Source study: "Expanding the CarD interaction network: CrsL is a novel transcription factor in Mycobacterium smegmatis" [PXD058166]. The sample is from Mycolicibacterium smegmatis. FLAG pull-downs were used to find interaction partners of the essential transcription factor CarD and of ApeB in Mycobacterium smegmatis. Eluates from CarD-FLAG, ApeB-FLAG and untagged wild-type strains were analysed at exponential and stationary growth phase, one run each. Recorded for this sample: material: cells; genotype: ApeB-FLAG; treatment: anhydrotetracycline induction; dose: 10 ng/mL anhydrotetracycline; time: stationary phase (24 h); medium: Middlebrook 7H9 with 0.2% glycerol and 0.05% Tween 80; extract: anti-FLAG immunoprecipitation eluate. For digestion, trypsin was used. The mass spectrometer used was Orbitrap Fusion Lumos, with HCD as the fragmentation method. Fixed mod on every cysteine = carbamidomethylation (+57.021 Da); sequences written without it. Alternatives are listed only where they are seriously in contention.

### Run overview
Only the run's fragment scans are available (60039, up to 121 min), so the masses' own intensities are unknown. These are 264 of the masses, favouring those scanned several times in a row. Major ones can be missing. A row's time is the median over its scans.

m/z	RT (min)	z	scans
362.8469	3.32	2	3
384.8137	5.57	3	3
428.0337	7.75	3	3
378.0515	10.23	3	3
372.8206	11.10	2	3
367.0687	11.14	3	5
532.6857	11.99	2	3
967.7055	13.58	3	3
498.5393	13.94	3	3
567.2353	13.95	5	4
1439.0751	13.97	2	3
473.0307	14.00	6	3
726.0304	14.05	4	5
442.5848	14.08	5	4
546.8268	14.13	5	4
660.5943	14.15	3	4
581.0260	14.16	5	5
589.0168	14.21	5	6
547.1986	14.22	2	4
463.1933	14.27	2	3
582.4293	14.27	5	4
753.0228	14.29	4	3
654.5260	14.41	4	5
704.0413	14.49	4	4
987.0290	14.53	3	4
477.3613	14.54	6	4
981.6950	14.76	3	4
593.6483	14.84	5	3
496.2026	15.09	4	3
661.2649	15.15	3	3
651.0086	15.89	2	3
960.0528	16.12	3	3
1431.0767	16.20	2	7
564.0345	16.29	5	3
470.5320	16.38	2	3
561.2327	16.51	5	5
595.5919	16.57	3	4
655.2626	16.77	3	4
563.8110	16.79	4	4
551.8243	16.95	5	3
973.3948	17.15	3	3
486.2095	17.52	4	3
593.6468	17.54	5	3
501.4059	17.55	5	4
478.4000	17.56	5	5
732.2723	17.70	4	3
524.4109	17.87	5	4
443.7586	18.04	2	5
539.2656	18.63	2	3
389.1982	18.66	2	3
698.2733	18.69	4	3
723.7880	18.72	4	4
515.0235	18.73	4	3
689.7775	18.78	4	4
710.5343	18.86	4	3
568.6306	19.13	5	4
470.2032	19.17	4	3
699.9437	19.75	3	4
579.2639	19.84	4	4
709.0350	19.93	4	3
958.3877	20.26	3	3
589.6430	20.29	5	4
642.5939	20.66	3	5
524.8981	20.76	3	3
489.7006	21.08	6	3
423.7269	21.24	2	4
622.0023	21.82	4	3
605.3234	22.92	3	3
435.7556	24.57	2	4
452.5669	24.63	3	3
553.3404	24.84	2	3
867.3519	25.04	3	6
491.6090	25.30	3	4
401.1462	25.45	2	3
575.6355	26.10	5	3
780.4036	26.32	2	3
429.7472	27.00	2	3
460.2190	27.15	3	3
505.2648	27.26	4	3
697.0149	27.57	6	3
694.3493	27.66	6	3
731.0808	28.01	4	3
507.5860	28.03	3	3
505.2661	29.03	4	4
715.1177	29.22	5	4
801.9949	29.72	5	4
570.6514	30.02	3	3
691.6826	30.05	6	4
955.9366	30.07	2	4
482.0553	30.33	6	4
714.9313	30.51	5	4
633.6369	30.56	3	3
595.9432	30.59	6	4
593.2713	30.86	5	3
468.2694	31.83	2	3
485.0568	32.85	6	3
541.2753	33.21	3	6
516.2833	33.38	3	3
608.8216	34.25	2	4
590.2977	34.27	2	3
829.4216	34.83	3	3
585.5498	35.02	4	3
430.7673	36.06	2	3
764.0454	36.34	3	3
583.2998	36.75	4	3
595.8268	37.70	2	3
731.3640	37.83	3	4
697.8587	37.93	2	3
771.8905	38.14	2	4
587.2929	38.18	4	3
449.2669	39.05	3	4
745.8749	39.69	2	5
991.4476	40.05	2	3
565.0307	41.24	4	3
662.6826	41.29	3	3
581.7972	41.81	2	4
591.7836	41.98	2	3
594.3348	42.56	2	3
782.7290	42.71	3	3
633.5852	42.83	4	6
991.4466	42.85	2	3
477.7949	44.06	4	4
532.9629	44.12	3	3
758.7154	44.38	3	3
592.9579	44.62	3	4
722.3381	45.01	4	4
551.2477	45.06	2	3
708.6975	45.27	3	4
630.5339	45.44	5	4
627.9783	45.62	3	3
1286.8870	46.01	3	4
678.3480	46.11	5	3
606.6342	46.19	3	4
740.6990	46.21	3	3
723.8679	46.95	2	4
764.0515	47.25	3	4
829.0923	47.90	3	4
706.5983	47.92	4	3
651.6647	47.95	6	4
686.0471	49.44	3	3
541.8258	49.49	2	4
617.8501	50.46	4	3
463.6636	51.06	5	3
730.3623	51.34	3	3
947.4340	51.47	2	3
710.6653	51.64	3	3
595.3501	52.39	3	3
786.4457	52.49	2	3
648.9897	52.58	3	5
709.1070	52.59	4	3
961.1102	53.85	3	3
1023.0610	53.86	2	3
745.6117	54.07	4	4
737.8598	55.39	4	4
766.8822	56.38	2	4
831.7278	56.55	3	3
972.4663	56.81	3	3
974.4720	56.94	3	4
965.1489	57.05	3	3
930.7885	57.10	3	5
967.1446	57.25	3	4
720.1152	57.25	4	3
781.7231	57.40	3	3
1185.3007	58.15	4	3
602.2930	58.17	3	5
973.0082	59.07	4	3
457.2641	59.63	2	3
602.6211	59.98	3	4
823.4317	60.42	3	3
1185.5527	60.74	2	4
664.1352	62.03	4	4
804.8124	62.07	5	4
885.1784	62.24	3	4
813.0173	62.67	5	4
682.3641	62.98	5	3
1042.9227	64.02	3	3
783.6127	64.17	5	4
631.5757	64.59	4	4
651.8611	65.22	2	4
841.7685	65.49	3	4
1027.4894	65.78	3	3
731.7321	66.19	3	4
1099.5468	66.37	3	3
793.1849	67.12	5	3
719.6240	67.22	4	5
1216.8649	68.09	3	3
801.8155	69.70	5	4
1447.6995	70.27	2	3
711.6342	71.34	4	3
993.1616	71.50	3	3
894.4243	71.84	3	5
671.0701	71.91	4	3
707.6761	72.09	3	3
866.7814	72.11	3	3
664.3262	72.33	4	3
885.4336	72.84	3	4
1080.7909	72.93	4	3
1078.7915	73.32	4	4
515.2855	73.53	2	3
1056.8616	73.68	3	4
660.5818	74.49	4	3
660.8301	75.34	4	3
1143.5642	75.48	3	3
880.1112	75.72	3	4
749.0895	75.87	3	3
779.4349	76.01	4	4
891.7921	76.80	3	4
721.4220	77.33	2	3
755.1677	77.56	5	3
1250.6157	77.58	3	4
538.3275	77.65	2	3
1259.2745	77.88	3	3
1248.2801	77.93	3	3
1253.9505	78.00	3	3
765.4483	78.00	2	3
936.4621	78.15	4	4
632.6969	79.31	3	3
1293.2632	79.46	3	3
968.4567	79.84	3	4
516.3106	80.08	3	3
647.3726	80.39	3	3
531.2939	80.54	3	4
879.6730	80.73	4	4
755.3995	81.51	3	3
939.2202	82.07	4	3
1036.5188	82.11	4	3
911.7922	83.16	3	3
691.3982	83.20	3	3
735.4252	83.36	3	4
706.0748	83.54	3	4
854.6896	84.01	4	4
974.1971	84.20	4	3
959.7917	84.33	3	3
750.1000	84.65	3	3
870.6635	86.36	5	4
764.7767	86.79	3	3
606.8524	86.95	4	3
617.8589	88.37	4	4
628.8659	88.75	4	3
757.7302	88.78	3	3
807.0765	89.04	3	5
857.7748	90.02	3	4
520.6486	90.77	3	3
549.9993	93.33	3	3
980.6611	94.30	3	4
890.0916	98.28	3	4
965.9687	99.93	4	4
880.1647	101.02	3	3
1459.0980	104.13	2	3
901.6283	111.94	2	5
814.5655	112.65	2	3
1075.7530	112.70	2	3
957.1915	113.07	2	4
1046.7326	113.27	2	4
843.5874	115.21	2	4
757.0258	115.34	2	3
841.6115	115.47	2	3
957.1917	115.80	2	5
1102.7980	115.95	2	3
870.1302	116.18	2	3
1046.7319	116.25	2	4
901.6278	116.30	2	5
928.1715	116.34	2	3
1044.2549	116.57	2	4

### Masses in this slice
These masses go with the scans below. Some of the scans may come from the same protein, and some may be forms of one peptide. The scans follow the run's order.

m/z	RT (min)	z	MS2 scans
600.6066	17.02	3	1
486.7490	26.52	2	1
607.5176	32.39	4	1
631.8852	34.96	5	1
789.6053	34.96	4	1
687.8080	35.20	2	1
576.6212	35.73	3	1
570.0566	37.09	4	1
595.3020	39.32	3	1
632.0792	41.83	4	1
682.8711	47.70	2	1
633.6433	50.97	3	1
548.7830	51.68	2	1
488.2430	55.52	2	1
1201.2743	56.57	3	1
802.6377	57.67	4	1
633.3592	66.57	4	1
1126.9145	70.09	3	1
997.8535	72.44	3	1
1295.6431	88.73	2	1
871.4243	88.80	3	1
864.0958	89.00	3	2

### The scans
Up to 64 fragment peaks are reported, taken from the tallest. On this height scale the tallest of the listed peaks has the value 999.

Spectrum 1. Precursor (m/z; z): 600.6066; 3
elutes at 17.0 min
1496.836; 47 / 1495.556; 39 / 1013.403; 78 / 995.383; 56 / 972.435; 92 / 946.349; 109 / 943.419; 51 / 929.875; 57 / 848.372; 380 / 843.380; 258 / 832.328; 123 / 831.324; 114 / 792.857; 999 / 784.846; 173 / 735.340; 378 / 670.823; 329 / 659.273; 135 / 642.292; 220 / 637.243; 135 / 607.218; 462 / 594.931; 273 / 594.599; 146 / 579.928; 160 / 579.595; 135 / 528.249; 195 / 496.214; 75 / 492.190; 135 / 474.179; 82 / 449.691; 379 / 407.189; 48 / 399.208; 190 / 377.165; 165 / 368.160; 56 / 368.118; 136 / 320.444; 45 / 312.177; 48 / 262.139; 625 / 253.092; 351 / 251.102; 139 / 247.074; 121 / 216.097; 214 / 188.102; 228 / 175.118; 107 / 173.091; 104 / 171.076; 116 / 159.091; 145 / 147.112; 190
Best hit: NTDELRENWNESHR [confident, 99%]
Labelled peaks: 175.118 = y1, 312.177 = y2, 399.208 = y3, 528.249 = y4, 642.292 = y5, 670.823 = y10(2+), 735.340 = y11(2+), 792.857 = y12(2+), 843.380 = y13(2+), 216.097 = b2, 972.435 = b8, 188.102 = a2, 594.599 = p-18(3+), 594.931 = p-17(3+), 159.091 = W immonium

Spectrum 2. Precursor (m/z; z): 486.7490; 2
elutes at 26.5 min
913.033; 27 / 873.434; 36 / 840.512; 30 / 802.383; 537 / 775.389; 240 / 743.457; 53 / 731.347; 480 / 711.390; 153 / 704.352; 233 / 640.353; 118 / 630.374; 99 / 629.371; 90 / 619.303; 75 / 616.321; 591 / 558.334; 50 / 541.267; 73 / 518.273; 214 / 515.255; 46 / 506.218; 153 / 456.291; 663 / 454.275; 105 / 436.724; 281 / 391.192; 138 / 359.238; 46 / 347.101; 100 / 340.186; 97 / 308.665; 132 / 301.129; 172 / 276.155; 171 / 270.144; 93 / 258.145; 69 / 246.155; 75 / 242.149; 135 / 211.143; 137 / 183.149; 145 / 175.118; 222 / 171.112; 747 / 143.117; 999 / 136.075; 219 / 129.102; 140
Best hit: GLADCPLAR [confident, 99%]
Labelled peaks: 175.118 = y1, 246.155 = y2, 359.238 = y3, 456.291 = y4, 616.321 = y5, 308.665 = y5(2+), 731.347 = y6, 802.383 = y7, 171.112 = b2, 242.149 = b3, 143.117 = a2, 183.149 = int. PL-28, 211.143 = int. PL, 347.101 = int. ADC
Another precursor seems to contribute: TPAWVM(+15.99)PR, charge 2, m/z 487.25; its peaks: 270.144 = b3, 518.273 = y4, 704.352 = y5, 775.389 = y6

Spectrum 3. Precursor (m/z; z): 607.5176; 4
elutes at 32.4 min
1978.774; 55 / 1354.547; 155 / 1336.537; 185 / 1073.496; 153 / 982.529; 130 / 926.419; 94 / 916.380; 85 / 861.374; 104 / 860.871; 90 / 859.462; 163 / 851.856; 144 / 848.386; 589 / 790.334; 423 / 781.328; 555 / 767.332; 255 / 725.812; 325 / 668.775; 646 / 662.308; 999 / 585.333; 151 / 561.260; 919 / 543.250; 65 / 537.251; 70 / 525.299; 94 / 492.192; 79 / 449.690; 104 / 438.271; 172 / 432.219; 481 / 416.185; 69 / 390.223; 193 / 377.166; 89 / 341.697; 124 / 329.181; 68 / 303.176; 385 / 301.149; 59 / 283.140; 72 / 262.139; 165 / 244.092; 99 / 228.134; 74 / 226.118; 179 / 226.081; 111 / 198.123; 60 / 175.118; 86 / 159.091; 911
Best hit: ENWNESHRWDPQWTEEQR [fairly confident, 90%]
Labelled peaks: 175.118 = y1, 303.176 = y2, 432.219 = y3, 561.260 = y4, 662.308 = y5, 848.386 = y6, 1073.496 = y8, 537.251 = y8(2+), 244.092 = b2, 1354.547 = b10, 790.334 = b12(2+), 543.250 = y4-18, 416.185 = y6-17(2+), 226.081 = b2-18, 1336.537 = b10-18, 668.775 = b10-18(2+), 781.328 = b12-18(2+), 198.123 = int. PQ-28, 226.118 = int. PQ, 159.091 = W immonium

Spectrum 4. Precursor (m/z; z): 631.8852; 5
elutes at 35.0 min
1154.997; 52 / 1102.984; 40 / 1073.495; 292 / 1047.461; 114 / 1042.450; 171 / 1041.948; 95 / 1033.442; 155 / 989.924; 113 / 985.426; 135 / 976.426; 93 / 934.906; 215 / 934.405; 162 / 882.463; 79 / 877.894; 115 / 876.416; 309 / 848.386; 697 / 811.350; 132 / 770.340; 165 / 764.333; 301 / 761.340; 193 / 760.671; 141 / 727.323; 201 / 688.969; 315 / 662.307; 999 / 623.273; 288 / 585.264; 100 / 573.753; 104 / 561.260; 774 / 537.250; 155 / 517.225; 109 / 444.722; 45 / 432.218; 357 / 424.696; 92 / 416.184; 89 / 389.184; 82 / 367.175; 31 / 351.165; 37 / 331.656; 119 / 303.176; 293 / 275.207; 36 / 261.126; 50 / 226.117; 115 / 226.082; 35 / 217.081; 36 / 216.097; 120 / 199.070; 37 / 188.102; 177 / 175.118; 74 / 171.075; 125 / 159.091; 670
Relative to scan 3, the neutral mass is about 728.35 Da heavier. Shared peaks include scan 3's y1, y2, y3, y4, y5, y6, y8 and y8(2+).
Best hit: NTDELRENWNESHRWDPQWTEEQR [fairly confident, 90%]
Labelled peaks: 175.118 = y1, 303.176 = y2, 432.218 = y3, 561.260 = y4, 662.307 = y5, 331.656 = y5(2+), 848.386 = y6, 424.696 = y6(2+), 1073.495 = y8, 537.250 = y8(2+), 877.894 = y13(2+), 216.097 = b2, 1041.948 = b16(2+), 727.323 = b17(3+), 416.184 = y6-17(2+), 199.070 = b2-17, 1033.442 = b16-17(2+), 188.102 = a2, 217.081 = int. TD, 226.117 = int. PQ, 159.091 = W immonium, 1042.450 = b16(2+) iso1

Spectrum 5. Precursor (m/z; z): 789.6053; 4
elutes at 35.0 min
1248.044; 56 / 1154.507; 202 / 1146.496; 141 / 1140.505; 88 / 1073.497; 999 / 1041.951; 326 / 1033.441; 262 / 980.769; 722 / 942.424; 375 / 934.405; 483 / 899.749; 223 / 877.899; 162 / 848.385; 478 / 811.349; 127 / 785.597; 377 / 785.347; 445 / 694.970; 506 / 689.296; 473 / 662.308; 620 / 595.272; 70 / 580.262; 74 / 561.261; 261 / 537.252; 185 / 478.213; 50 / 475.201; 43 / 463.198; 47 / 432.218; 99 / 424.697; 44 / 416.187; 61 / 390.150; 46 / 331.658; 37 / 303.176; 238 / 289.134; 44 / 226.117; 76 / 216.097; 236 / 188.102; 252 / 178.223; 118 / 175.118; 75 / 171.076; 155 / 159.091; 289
The same neutral mass as scan 4, in a different charge state and at about the same time. Recurring here: scan 4's y4, y5, y5(2+), y6, y6(2+), y8, y8(2+) and y13(2+).
Best hit: NTDELRENWNESHRWDPQWTEEQR [fairly confident, 90%]
Labelled peaks: 175.118 = y1, 303.176 = y2, 432.218 = y3, 561.261 = y4, 662.308 = y5, 331.658 = y5(2+), 848.385 = y6, 424.697 = y6(2+), 1073.497 = y8, 537.252 = y8(2+), 877.899 = y13(2+), 942.424 = y14(2+), 980.769 = y22(3+), 216.097 = b2, 1041.951 = b16(2+), 694.970 = b16(3+), 1154.507 = b18(2+), 416.187 = y6-17(2+), 1140.505 = b9-18, 1033.441 = b16-17(2+), 188.102 = a2, 785.347 = p-17(4+), 226.117 = int. PQ, 595.272 = int. HRWD, 159.091 = W immonium, 785.597 = p-17(4+) iso1

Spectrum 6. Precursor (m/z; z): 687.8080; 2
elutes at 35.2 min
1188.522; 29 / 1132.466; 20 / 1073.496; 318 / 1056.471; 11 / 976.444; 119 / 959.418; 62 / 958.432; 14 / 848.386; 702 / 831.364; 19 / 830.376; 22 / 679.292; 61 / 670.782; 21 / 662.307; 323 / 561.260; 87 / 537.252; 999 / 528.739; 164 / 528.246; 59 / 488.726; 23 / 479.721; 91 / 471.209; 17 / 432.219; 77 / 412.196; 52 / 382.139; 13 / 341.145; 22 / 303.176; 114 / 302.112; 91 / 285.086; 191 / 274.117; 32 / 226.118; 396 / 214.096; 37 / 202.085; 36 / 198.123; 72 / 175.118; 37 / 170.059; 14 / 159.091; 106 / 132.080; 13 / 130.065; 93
Compared with scan 3, this peptide measures about 1052.44 Da lighter. Shared peaks include scan 3's y1, y2, y3, y4, y5, y6, y8 and y8(2+). Moved by the same mass: scan 3's b10 to 302.112 (b2 here).
Best hit: WDPQWTEEQR [confident, 99%]
Labelled peaks: 175.118 = y1, 303.176 = y2, 432.219 = y3, 561.260 = y4, 662.307 = y5, 848.386 = y6, 976.444 = y7, 488.726 = y7(2+), 1073.496 = y8, 537.252 = y8(2+), 1188.522 = y9, 302.112 = b2, 830.376 = y6-18, 831.364 = y6-17, 958.432 = y7-18, 959.418 = y7-17, 479.721 = y7-18(2+), 1056.471 = y8-17, 528.246 = y8-18(2+), 528.739 = y8-17(2+), 274.117 = a2, 679.292 = p-17(2+), 198.123 = int. PQ-28, 226.118 = int. PQ, 341.145 = int. DPQ, 412.196 = int. PQW, 159.091 = W immonium

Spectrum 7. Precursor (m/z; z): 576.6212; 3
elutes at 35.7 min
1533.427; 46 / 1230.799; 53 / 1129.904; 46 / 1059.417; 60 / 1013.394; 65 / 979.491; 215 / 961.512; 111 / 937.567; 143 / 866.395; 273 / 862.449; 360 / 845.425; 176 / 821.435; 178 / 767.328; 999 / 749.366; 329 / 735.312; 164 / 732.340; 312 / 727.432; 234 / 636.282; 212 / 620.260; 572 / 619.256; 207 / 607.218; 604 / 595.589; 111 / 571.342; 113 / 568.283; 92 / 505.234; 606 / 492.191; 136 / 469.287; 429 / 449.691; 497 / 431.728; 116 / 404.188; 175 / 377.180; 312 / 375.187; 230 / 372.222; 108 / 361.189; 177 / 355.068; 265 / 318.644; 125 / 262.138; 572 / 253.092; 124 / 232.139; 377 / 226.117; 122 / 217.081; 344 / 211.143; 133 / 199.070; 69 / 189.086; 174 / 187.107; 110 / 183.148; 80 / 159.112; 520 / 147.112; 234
Best hit: QGGHGQALLVFDTGDGR [confident, 99%]
Labelled peaks: 232.139 = y2, 404.188 = y4, 505.234 = y5, 620.260 = y6, 767.328 = y7, 866.395 = y8, 636.282 = b7, 318.644 = b7(2+), 749.366 = b8, 375.187 = b8(2+), 862.449 = b9, 431.728 = b9(2+), 961.512 = b10, 619.256 = b7-17, 732.340 = b8-17, 845.425 = b9-17, 189.086 = int. DT-28, 199.070 = int. DT-18, 217.081 = int. DT

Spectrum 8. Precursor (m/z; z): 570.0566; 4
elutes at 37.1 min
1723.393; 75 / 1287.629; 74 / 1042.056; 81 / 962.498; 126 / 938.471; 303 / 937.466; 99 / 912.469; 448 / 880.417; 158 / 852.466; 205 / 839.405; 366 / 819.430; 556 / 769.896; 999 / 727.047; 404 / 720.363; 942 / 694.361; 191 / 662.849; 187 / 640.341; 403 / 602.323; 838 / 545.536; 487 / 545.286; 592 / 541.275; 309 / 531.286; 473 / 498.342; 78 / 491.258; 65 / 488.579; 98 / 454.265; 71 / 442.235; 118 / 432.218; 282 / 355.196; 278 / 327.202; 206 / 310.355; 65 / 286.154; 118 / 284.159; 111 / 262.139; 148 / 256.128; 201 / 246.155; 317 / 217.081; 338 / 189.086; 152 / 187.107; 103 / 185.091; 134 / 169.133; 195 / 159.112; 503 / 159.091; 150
Best hit: VPSAVWVVDTNKEHIAVGEAR [confident, 99%]
Labelled peaks: 246.155 = y2, 432.218 = y4, 531.286 = y5, 602.323 = y6, 852.466 = y8, 491.258 = y9(2+), 662.849 = y12(2+), 442.235 = y12(3+), 720.363 = y13(2+), 769.896 = y14(2+), 819.430 = y15(2+), 912.469 = y16(2+), 694.361 = y19(3+), 545.286 = y20(4+), 284.159 = b3, 355.196 = b4, 454.265 = b5, 640.341 = b6, 169.133 = a2, 327.202 = a4, 185.091 = int. PS, 189.086 = int. DT-28, 217.081 = int. DT, 256.128 = int. PSA, 286.154 = int. VW, 541.275 = int. PSAVW, 159.091 = W immonium, 545.536 = y20(4+) iso1

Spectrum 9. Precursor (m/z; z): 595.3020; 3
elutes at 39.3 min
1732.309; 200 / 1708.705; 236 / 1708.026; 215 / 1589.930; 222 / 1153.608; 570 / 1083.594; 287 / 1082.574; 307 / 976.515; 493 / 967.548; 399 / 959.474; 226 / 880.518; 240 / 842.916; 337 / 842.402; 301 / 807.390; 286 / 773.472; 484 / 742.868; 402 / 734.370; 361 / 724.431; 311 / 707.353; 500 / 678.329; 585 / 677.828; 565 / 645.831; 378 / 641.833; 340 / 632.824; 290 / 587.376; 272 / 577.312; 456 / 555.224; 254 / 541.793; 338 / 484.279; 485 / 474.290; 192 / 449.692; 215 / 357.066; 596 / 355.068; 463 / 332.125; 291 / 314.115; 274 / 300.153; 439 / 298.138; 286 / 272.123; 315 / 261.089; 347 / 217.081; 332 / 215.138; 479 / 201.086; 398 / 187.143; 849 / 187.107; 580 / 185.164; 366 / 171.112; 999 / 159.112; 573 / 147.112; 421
Best hit: VAEAMEADSGVHLDVLK [confident, 99%]
Labelled peaks: 147.112 = y1, 474.290 = y4, 587.376 = y5, 724.431 = y6, 880.518 = y8, 967.548 = y9, 484.279 = y9(2+), 1082.574 = y10, 541.793 = y10(2+), 1153.608 = y11, 577.312 = y11(2+), 641.833 = y12(2+), 707.353 = y13(2+), 742.868 = y14(2+), 807.390 = y15(2+), 842.916 = y16(2+), 171.112 = b2, 300.153 = b3, 632.824 = y12-18(2+), 201.086 = int. AE, 261.089 = int. ME, 272.123 = int. AEA, 314.115 = int. EAM-18, 332.125 = int. EAM

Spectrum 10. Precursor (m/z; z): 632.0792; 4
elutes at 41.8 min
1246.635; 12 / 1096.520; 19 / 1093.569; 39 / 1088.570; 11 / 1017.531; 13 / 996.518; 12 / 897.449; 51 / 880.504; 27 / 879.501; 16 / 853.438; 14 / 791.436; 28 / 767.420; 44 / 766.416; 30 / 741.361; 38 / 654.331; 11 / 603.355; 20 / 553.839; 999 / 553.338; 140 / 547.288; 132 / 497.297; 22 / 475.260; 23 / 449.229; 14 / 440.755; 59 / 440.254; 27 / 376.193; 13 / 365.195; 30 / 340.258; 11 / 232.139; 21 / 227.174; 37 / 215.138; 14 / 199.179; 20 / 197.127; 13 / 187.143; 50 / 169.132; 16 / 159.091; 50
Best hit: TLQTHPLPEATGWPVGVSIGHDGR [fairly confident, 90%]
Labelled peaks: 232.139 = y2, 654.331 = y6, 741.361 = y7, 897.449 = y9, 449.229 = y9(2+), 996.518 = y10, 1093.569 = y11, 547.288 = y11(2+), 365.195 = y11(3+), 215.138 = b2, 791.436 = b7, 1017.531 = b9, 1088.570 = b10, 1246.635 = b12, 197.127 = b2-18, 187.143 = a2, 159.091 = W immonium

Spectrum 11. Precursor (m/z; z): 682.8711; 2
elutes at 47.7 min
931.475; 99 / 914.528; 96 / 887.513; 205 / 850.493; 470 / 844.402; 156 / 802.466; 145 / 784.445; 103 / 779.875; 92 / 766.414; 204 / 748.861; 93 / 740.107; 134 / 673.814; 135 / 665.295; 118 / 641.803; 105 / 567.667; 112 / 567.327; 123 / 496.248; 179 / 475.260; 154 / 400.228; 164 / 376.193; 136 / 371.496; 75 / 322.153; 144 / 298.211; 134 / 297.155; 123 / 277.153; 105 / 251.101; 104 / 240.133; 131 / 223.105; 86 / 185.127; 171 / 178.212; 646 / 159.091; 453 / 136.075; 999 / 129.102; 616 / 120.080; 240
Best hit: unassigned

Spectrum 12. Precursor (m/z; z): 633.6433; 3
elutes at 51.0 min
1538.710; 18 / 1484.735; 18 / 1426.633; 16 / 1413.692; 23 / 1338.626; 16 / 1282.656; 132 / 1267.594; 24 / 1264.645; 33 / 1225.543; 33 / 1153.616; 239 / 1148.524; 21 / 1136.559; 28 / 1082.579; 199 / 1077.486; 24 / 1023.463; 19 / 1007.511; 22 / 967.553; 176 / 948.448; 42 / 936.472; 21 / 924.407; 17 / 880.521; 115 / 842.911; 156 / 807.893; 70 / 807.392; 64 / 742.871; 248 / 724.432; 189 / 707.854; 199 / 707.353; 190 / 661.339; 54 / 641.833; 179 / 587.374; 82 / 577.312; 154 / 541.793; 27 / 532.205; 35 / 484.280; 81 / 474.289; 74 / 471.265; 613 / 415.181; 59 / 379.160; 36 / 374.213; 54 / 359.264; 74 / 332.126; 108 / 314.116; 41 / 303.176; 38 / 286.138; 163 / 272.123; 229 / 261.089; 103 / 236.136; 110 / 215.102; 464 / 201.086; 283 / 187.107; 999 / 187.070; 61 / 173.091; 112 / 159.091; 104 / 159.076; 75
Compared with scan 9, the neutral mass is about 115.02 Da heavier. Recurring here: that scan's y10(2+), y11, y11(2+), y12(2+), y13(2+), y14(2+), y15(2+) and y16(2+). Moved by the same mass: that scan's b2 to 286.138 (b3 here), b3 to 415.181 (b4 here).
Best hit: DVAEAMEADSGVHLDVLK [confident, 99%]
Labelled peaks: 359.264 = y3, 474.289 = y4, 587.374 = y5, 724.432 = y6, 880.521 = y8, 967.553 = y9, 484.280 = y9(2+), 1082.579 = y10, 541.793 = y10(2+), 1153.616 = y11, 577.312 = y11(2+), 1282.656 = y12, 641.833 = y12(2+), 1413.692 = y13, 707.353 = y13(2+), 1484.735 = y14, 742.871 = y14(2+), 807.392 = y15(2+), 842.911 = y16(2+), 215.102 = b2, 286.138 = b3, 415.181 = b4, 1264.645 = y12-18, 187.107 = a2, 159.076 = int. AD-28, 173.091 = int. AE-28, 187.070 = int. AD, 201.086 = int. AE, 261.089 = int. ME, 272.123 = int. AEA, 314.116 = int. EAM-18, 332.126 = int. EAM, 707.854 = y13(2+) iso1, 807.893 = y15(2+) iso1

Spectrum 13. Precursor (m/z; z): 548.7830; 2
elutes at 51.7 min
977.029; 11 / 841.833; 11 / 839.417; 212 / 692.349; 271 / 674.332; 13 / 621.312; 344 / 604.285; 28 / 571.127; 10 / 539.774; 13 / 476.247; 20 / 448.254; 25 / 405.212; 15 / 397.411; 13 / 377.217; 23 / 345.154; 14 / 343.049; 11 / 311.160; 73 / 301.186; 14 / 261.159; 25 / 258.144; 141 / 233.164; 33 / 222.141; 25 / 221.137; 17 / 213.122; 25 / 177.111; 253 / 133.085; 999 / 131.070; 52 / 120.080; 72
Best hit: SGLFAPYWR [leaning, 75%]
Labelled peaks: 621.312 = y4, 311.160 = y4(2+), 692.349 = y5, 839.417 = y6, 258.144 = b3, 405.212 = b4, 476.247 = b5, 604.285 = y4-17, 377.217 = a4, 448.254 = a5, 539.774 = p-18(2+), 233.164 = int. LF-28, 261.159 = int. LF, 120.080 = F immonium

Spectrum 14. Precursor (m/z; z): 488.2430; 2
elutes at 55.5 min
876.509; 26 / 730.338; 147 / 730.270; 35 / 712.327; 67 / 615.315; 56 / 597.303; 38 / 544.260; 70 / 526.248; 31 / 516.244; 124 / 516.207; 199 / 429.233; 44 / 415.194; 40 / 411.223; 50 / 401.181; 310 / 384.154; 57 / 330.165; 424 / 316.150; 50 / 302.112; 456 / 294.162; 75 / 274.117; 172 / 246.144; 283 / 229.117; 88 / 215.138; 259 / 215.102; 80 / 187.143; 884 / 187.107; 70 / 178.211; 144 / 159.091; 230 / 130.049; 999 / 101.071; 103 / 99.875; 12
Best hit: TLDWVDVQ [confident, 99%]
Labelled peaks: 246.144 = y2, 215.138 = b2, 330.165 = b3, 516.244 = b4, 615.315 = b5, 730.338 = b6, 130.049 = y1-17, 229.117 = y2-17, 597.303 = b5-18, 712.327 = b6-18, 187.143 = a2, 187.107 = int. VD-28, 215.102 = int. VD, 274.117 = int. DW-28, 302.112 = int. DW, 401.181 = int. DWV, 415.194 = int. LDW, 516.207 = int. DWVD, 101.071 = Q immonium, 159.091 = W immonium

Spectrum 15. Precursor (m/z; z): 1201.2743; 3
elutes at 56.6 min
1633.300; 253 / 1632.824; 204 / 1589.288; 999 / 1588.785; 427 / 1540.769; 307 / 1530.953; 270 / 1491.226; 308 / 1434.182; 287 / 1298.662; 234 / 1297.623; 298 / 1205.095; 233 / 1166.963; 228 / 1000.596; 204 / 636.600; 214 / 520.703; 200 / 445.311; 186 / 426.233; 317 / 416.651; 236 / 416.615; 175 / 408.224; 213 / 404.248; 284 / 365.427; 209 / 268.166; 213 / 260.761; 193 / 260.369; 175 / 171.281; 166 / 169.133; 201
Best hit: GPLASPVLSADGQTVYVSGRDEQLWALNSADGTVK [tentative, 60%]
Labelled peaks: 404.248 = y4, 1205.095 = y22(2+), 1297.623 = y24(2+), 1434.182 = y27(2+), 1588.785 = y30(2+), 268.166 = b3, 426.233 = b5, 408.224 = b5-18, 1589.288 = y30(2+) iso1

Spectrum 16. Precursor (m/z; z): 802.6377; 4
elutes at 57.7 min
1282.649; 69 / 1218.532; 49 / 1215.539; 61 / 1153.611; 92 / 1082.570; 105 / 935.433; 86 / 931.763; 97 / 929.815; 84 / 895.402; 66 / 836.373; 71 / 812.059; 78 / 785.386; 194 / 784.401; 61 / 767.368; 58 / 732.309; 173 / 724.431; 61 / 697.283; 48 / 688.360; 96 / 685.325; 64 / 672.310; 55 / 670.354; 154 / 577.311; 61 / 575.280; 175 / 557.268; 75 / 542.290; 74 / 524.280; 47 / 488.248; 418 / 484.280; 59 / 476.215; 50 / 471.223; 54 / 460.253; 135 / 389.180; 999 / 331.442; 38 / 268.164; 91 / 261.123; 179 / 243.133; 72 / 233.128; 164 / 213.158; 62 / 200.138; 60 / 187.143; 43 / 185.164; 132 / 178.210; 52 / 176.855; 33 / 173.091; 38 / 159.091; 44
Compared with scan 12, this peptide measures about 1308.61 Da heavier. The peaks in common include that scan's y6, y9(2+), y10, y11, y11(2+) and y12.
Best hit: ATLESICYQSRDVAEAMEADSGVHLDVLK [fairly confident, 90%]
Labelled peaks: 724.431 = y6, 484.280 = y9(2+), 1082.570 = y10, 1153.611 = y11, 577.311 = y11(2+), 1282.649 = y12, 931.763 = y25(3+), 173.091 = b2, 268.164 = b3-18

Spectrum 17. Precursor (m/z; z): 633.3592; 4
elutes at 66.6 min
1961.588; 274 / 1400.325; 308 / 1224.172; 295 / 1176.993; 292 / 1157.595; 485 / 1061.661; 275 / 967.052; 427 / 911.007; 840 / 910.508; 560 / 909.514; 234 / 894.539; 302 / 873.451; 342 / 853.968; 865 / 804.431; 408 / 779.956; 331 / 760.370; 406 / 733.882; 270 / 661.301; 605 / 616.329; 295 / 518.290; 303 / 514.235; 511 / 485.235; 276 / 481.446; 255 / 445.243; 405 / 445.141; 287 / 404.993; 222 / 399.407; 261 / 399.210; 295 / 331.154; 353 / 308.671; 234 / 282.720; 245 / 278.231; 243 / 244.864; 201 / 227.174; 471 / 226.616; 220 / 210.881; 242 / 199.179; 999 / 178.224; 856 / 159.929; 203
Best hit: LLADGQLLVVTHLGQVLVFDSHR [confident, 99%]
Labelled peaks: 399.210 = y3, 514.235 = y4, 661.301 = y5, 331.154 = y5(2+), 760.370 = y6, 873.451 = y7, 1157.595 = y10, 804.431 = y14(2+), 853.968 = y15(2+), 910.508 = y16(2+), 967.052 = y17(2+), 227.174 = b2, 779.956 = b15(2+), 199.179 = a2, 911.007 = y16(2+) iso1

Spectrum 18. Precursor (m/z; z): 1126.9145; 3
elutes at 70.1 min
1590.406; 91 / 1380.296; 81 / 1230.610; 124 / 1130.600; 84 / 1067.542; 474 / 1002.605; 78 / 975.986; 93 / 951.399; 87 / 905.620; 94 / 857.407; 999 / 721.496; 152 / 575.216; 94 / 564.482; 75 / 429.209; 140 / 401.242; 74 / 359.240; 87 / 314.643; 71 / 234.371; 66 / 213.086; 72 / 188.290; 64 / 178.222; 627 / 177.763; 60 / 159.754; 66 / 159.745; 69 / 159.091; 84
Best hit: KLGIPVIAILDTNCDPDVVDYPIPGNDDAIR [tentative, 60%]
Labelled peaks: 359.240 = y3, 857.407 = y8, 429.209 = y8(2+), 1067.542 = y10, 1230.610 = y11, 721.496 = b7, 905.620 = b9, 213.086 = int. DP

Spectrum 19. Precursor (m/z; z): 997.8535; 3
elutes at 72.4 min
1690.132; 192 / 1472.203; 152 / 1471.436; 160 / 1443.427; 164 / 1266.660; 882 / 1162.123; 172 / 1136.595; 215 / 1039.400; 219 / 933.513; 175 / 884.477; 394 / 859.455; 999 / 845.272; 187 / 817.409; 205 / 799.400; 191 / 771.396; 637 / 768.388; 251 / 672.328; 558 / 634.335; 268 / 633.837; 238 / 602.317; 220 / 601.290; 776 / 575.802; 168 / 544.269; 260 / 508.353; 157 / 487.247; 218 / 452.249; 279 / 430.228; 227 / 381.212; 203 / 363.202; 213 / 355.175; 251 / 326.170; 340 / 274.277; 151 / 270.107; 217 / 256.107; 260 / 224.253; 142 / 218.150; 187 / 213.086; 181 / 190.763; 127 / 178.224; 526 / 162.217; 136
Best hit: WSVPLDYLAQTPPSVAPDGLIVAGGGPDAK [fairly confident, 90%]
Labelled peaks: 218.150 = y2, 430.228 = y4, 487.247 = y5, 544.269 = y6, 601.290 = y7, 672.328 = y8, 771.396 = y9, 884.477 = y10, 1266.660 = y14, 633.837 = y14(2+), 859.455 = y19(2+), 256.107 = b2-18, 355.175 = b3-18, 213.086 = int. PD, 270.107 = int. PDG, 326.170 = int. PLD, 381.212 = int. PPSV, 452.249 = int. PPSVA, 602.317 = int. PLDYL, 634.335 = y14(2+) iso1

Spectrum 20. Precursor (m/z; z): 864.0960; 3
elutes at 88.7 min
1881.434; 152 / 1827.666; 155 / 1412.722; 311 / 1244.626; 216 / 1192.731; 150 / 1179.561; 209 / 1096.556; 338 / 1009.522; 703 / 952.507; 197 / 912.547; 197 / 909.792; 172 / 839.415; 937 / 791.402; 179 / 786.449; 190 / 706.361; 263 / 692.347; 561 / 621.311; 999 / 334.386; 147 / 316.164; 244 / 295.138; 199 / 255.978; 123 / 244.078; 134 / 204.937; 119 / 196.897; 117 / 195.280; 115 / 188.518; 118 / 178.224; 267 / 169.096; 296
Best hit: LVDDNGGVYFVPAFSGLFAPYWR [fairly confident, 90%]
Labelled peaks: 621.311 = y4, 692.347 = y5, 839.415 = y6, 952.507 = y7, 1009.522 = y8, 1096.556 = y9, 706.361 = y12(2+), 1179.561 = b11, 169.096 = int. PA, 316.164 = int. PAF

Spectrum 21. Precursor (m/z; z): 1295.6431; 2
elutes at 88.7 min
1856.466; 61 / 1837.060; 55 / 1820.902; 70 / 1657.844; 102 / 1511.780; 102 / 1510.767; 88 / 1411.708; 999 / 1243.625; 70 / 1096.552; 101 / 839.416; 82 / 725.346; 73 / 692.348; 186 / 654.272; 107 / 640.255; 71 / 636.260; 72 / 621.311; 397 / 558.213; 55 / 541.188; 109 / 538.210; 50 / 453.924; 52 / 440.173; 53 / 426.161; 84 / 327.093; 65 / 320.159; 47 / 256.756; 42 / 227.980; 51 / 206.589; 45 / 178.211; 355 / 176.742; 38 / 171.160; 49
Same neutral mass as scan 20, in a different charge state and at about the same time. The peaks in common include scan 20's y4, y5, y6 and y9.
Best hit: LVDDNGGVYFVPAFSGLFAPYWR [fairly confident, 90%]
Labelled peaks: 621.311 = y4, 692.348 = y5, 839.416 = y6, 1096.552 = y9, 1243.625 = y10, 1411.708 = y12, 1510.767 = y13, 1657.844 = y14, 1820.902 = y15, 654.272 = b7-17, 320.159 = int. GVY, 1511.780 = y13 iso1

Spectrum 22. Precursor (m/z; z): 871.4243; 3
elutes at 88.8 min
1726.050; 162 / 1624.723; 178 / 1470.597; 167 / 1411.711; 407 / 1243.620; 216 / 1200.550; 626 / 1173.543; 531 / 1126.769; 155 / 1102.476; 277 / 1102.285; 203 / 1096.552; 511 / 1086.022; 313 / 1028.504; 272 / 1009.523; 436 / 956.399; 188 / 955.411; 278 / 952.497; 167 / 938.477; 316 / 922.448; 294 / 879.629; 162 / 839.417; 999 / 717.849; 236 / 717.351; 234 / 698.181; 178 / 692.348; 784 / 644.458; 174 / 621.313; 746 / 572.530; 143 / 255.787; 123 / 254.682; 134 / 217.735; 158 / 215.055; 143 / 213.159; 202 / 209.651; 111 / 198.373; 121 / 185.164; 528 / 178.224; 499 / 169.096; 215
Against scan 21, the neutral mass is about 21.98 Da heavier. Shared peaks include scan 21's y4, y5, y6, y9, y10 and y12.
Best hit: LVDDNGGVYFVPAFSGLFAPYWR plus a sodium ion in place of a proton (+21.982 Da), site not determined [fairly confident, 90%]
Labelled peaks: 621.313 = y4, 692.348 = y5, 839.417 = y6, 952.497 = y7, 1009.523 = y8, 1096.552 = y9, 1243.620 = y10, 1411.711 = y12, 1200.550 = y21(2+), 213.159 = b2, 955.411 = b9, 1102.476 = b10, 185.164 = a2, 169.096 = int. PA

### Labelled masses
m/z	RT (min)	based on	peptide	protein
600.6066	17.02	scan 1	NTDELRENWNESHR	glpK
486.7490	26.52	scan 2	GLADCPLAR	Pyrrolo-quinoline quinone (I7G7X3)
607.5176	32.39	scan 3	ENWNESHRWDPQWTEEQR	glpK
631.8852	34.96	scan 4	NTDELRENWNESHRWDPQWTEEQR	glpK
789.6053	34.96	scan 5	NTDELRENWNESHRWDPQWTEEQR	glpK
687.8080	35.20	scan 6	WDPQWTEEQR	glpK
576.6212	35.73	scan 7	QGGHGQALLVFDTGDGR	Pyrrolo-quinoline quinone (I7G7X3)
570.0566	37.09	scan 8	VPSAVWVVDTNKEHIAVGEAR	rpsB
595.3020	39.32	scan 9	VAEAMEADSGVHLDVLK	glpK
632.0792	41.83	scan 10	TLQTHPLPEATGWPVGVSIGHDGR	Pyrrolo-quinoline quinone (I7G7X3)
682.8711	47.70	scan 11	not assigned	-
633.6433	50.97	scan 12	DVAEAMEADSGVHLDVLK	glpK
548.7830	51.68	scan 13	SGLFAPYWR (uncertain)	glpK, if the peptide is right
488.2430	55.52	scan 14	TLDWVDVQ	glpK
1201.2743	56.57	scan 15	GPLASPVLSADGQTVYVSGRDEQLWALNSADGTVK (uncertain)	Pyrrolo-quinoline quinone (I7G7X3), if the peptide is right
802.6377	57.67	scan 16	ATLESICYQSRDVAEAMEADSGVHLDVLK	glpK
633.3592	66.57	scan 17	LLADGQLLVVTHLGQVLVFDSHR	Pyrrolo-quinoline quinone (I7G7X3)
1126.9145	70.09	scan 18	KLGIPVIAILDTNCDPDVVDYPIPGNDDAIR (uncertain)	rpsB, if the peptide is right
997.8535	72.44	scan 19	WSVPLDYLAQTPPSVAPDGLIVAGGGPDAK	Pyrrolo-quinoline quinone (I7G7X3)
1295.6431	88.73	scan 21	LVDDNGGVYFVPAFSGLFAPYWR	glpK
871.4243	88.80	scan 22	LVDDNGGVYFVPAFSGLFAPYWR with a sodium ion in place of a proton (+21.982 Da); the site is not settled	glpK
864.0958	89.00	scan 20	LVDDNGGVYFVPAFSGLFAPYWR	glpK

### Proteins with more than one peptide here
- Scans 1, 3, 4, 5, 6, 9, 12, 14, 16, 20, 21 and 22: 9 peptides of Glycerol kinase (glpK, I7FVN6). These scans cover residues 339-361, 383-411, 461-484 and 498-505 of its 505 residues. Scan 13 may belong here too.
- Scans 2, 7, 10, 17 and 19: 5 peptides of Pyrrolo-quinoline quinone (MSMEI_1023, I7G7X3). These scans cover residues 448-470, 492-500, 592-621 and 660-700 of its 716 residues. Scan 15 may belong here too.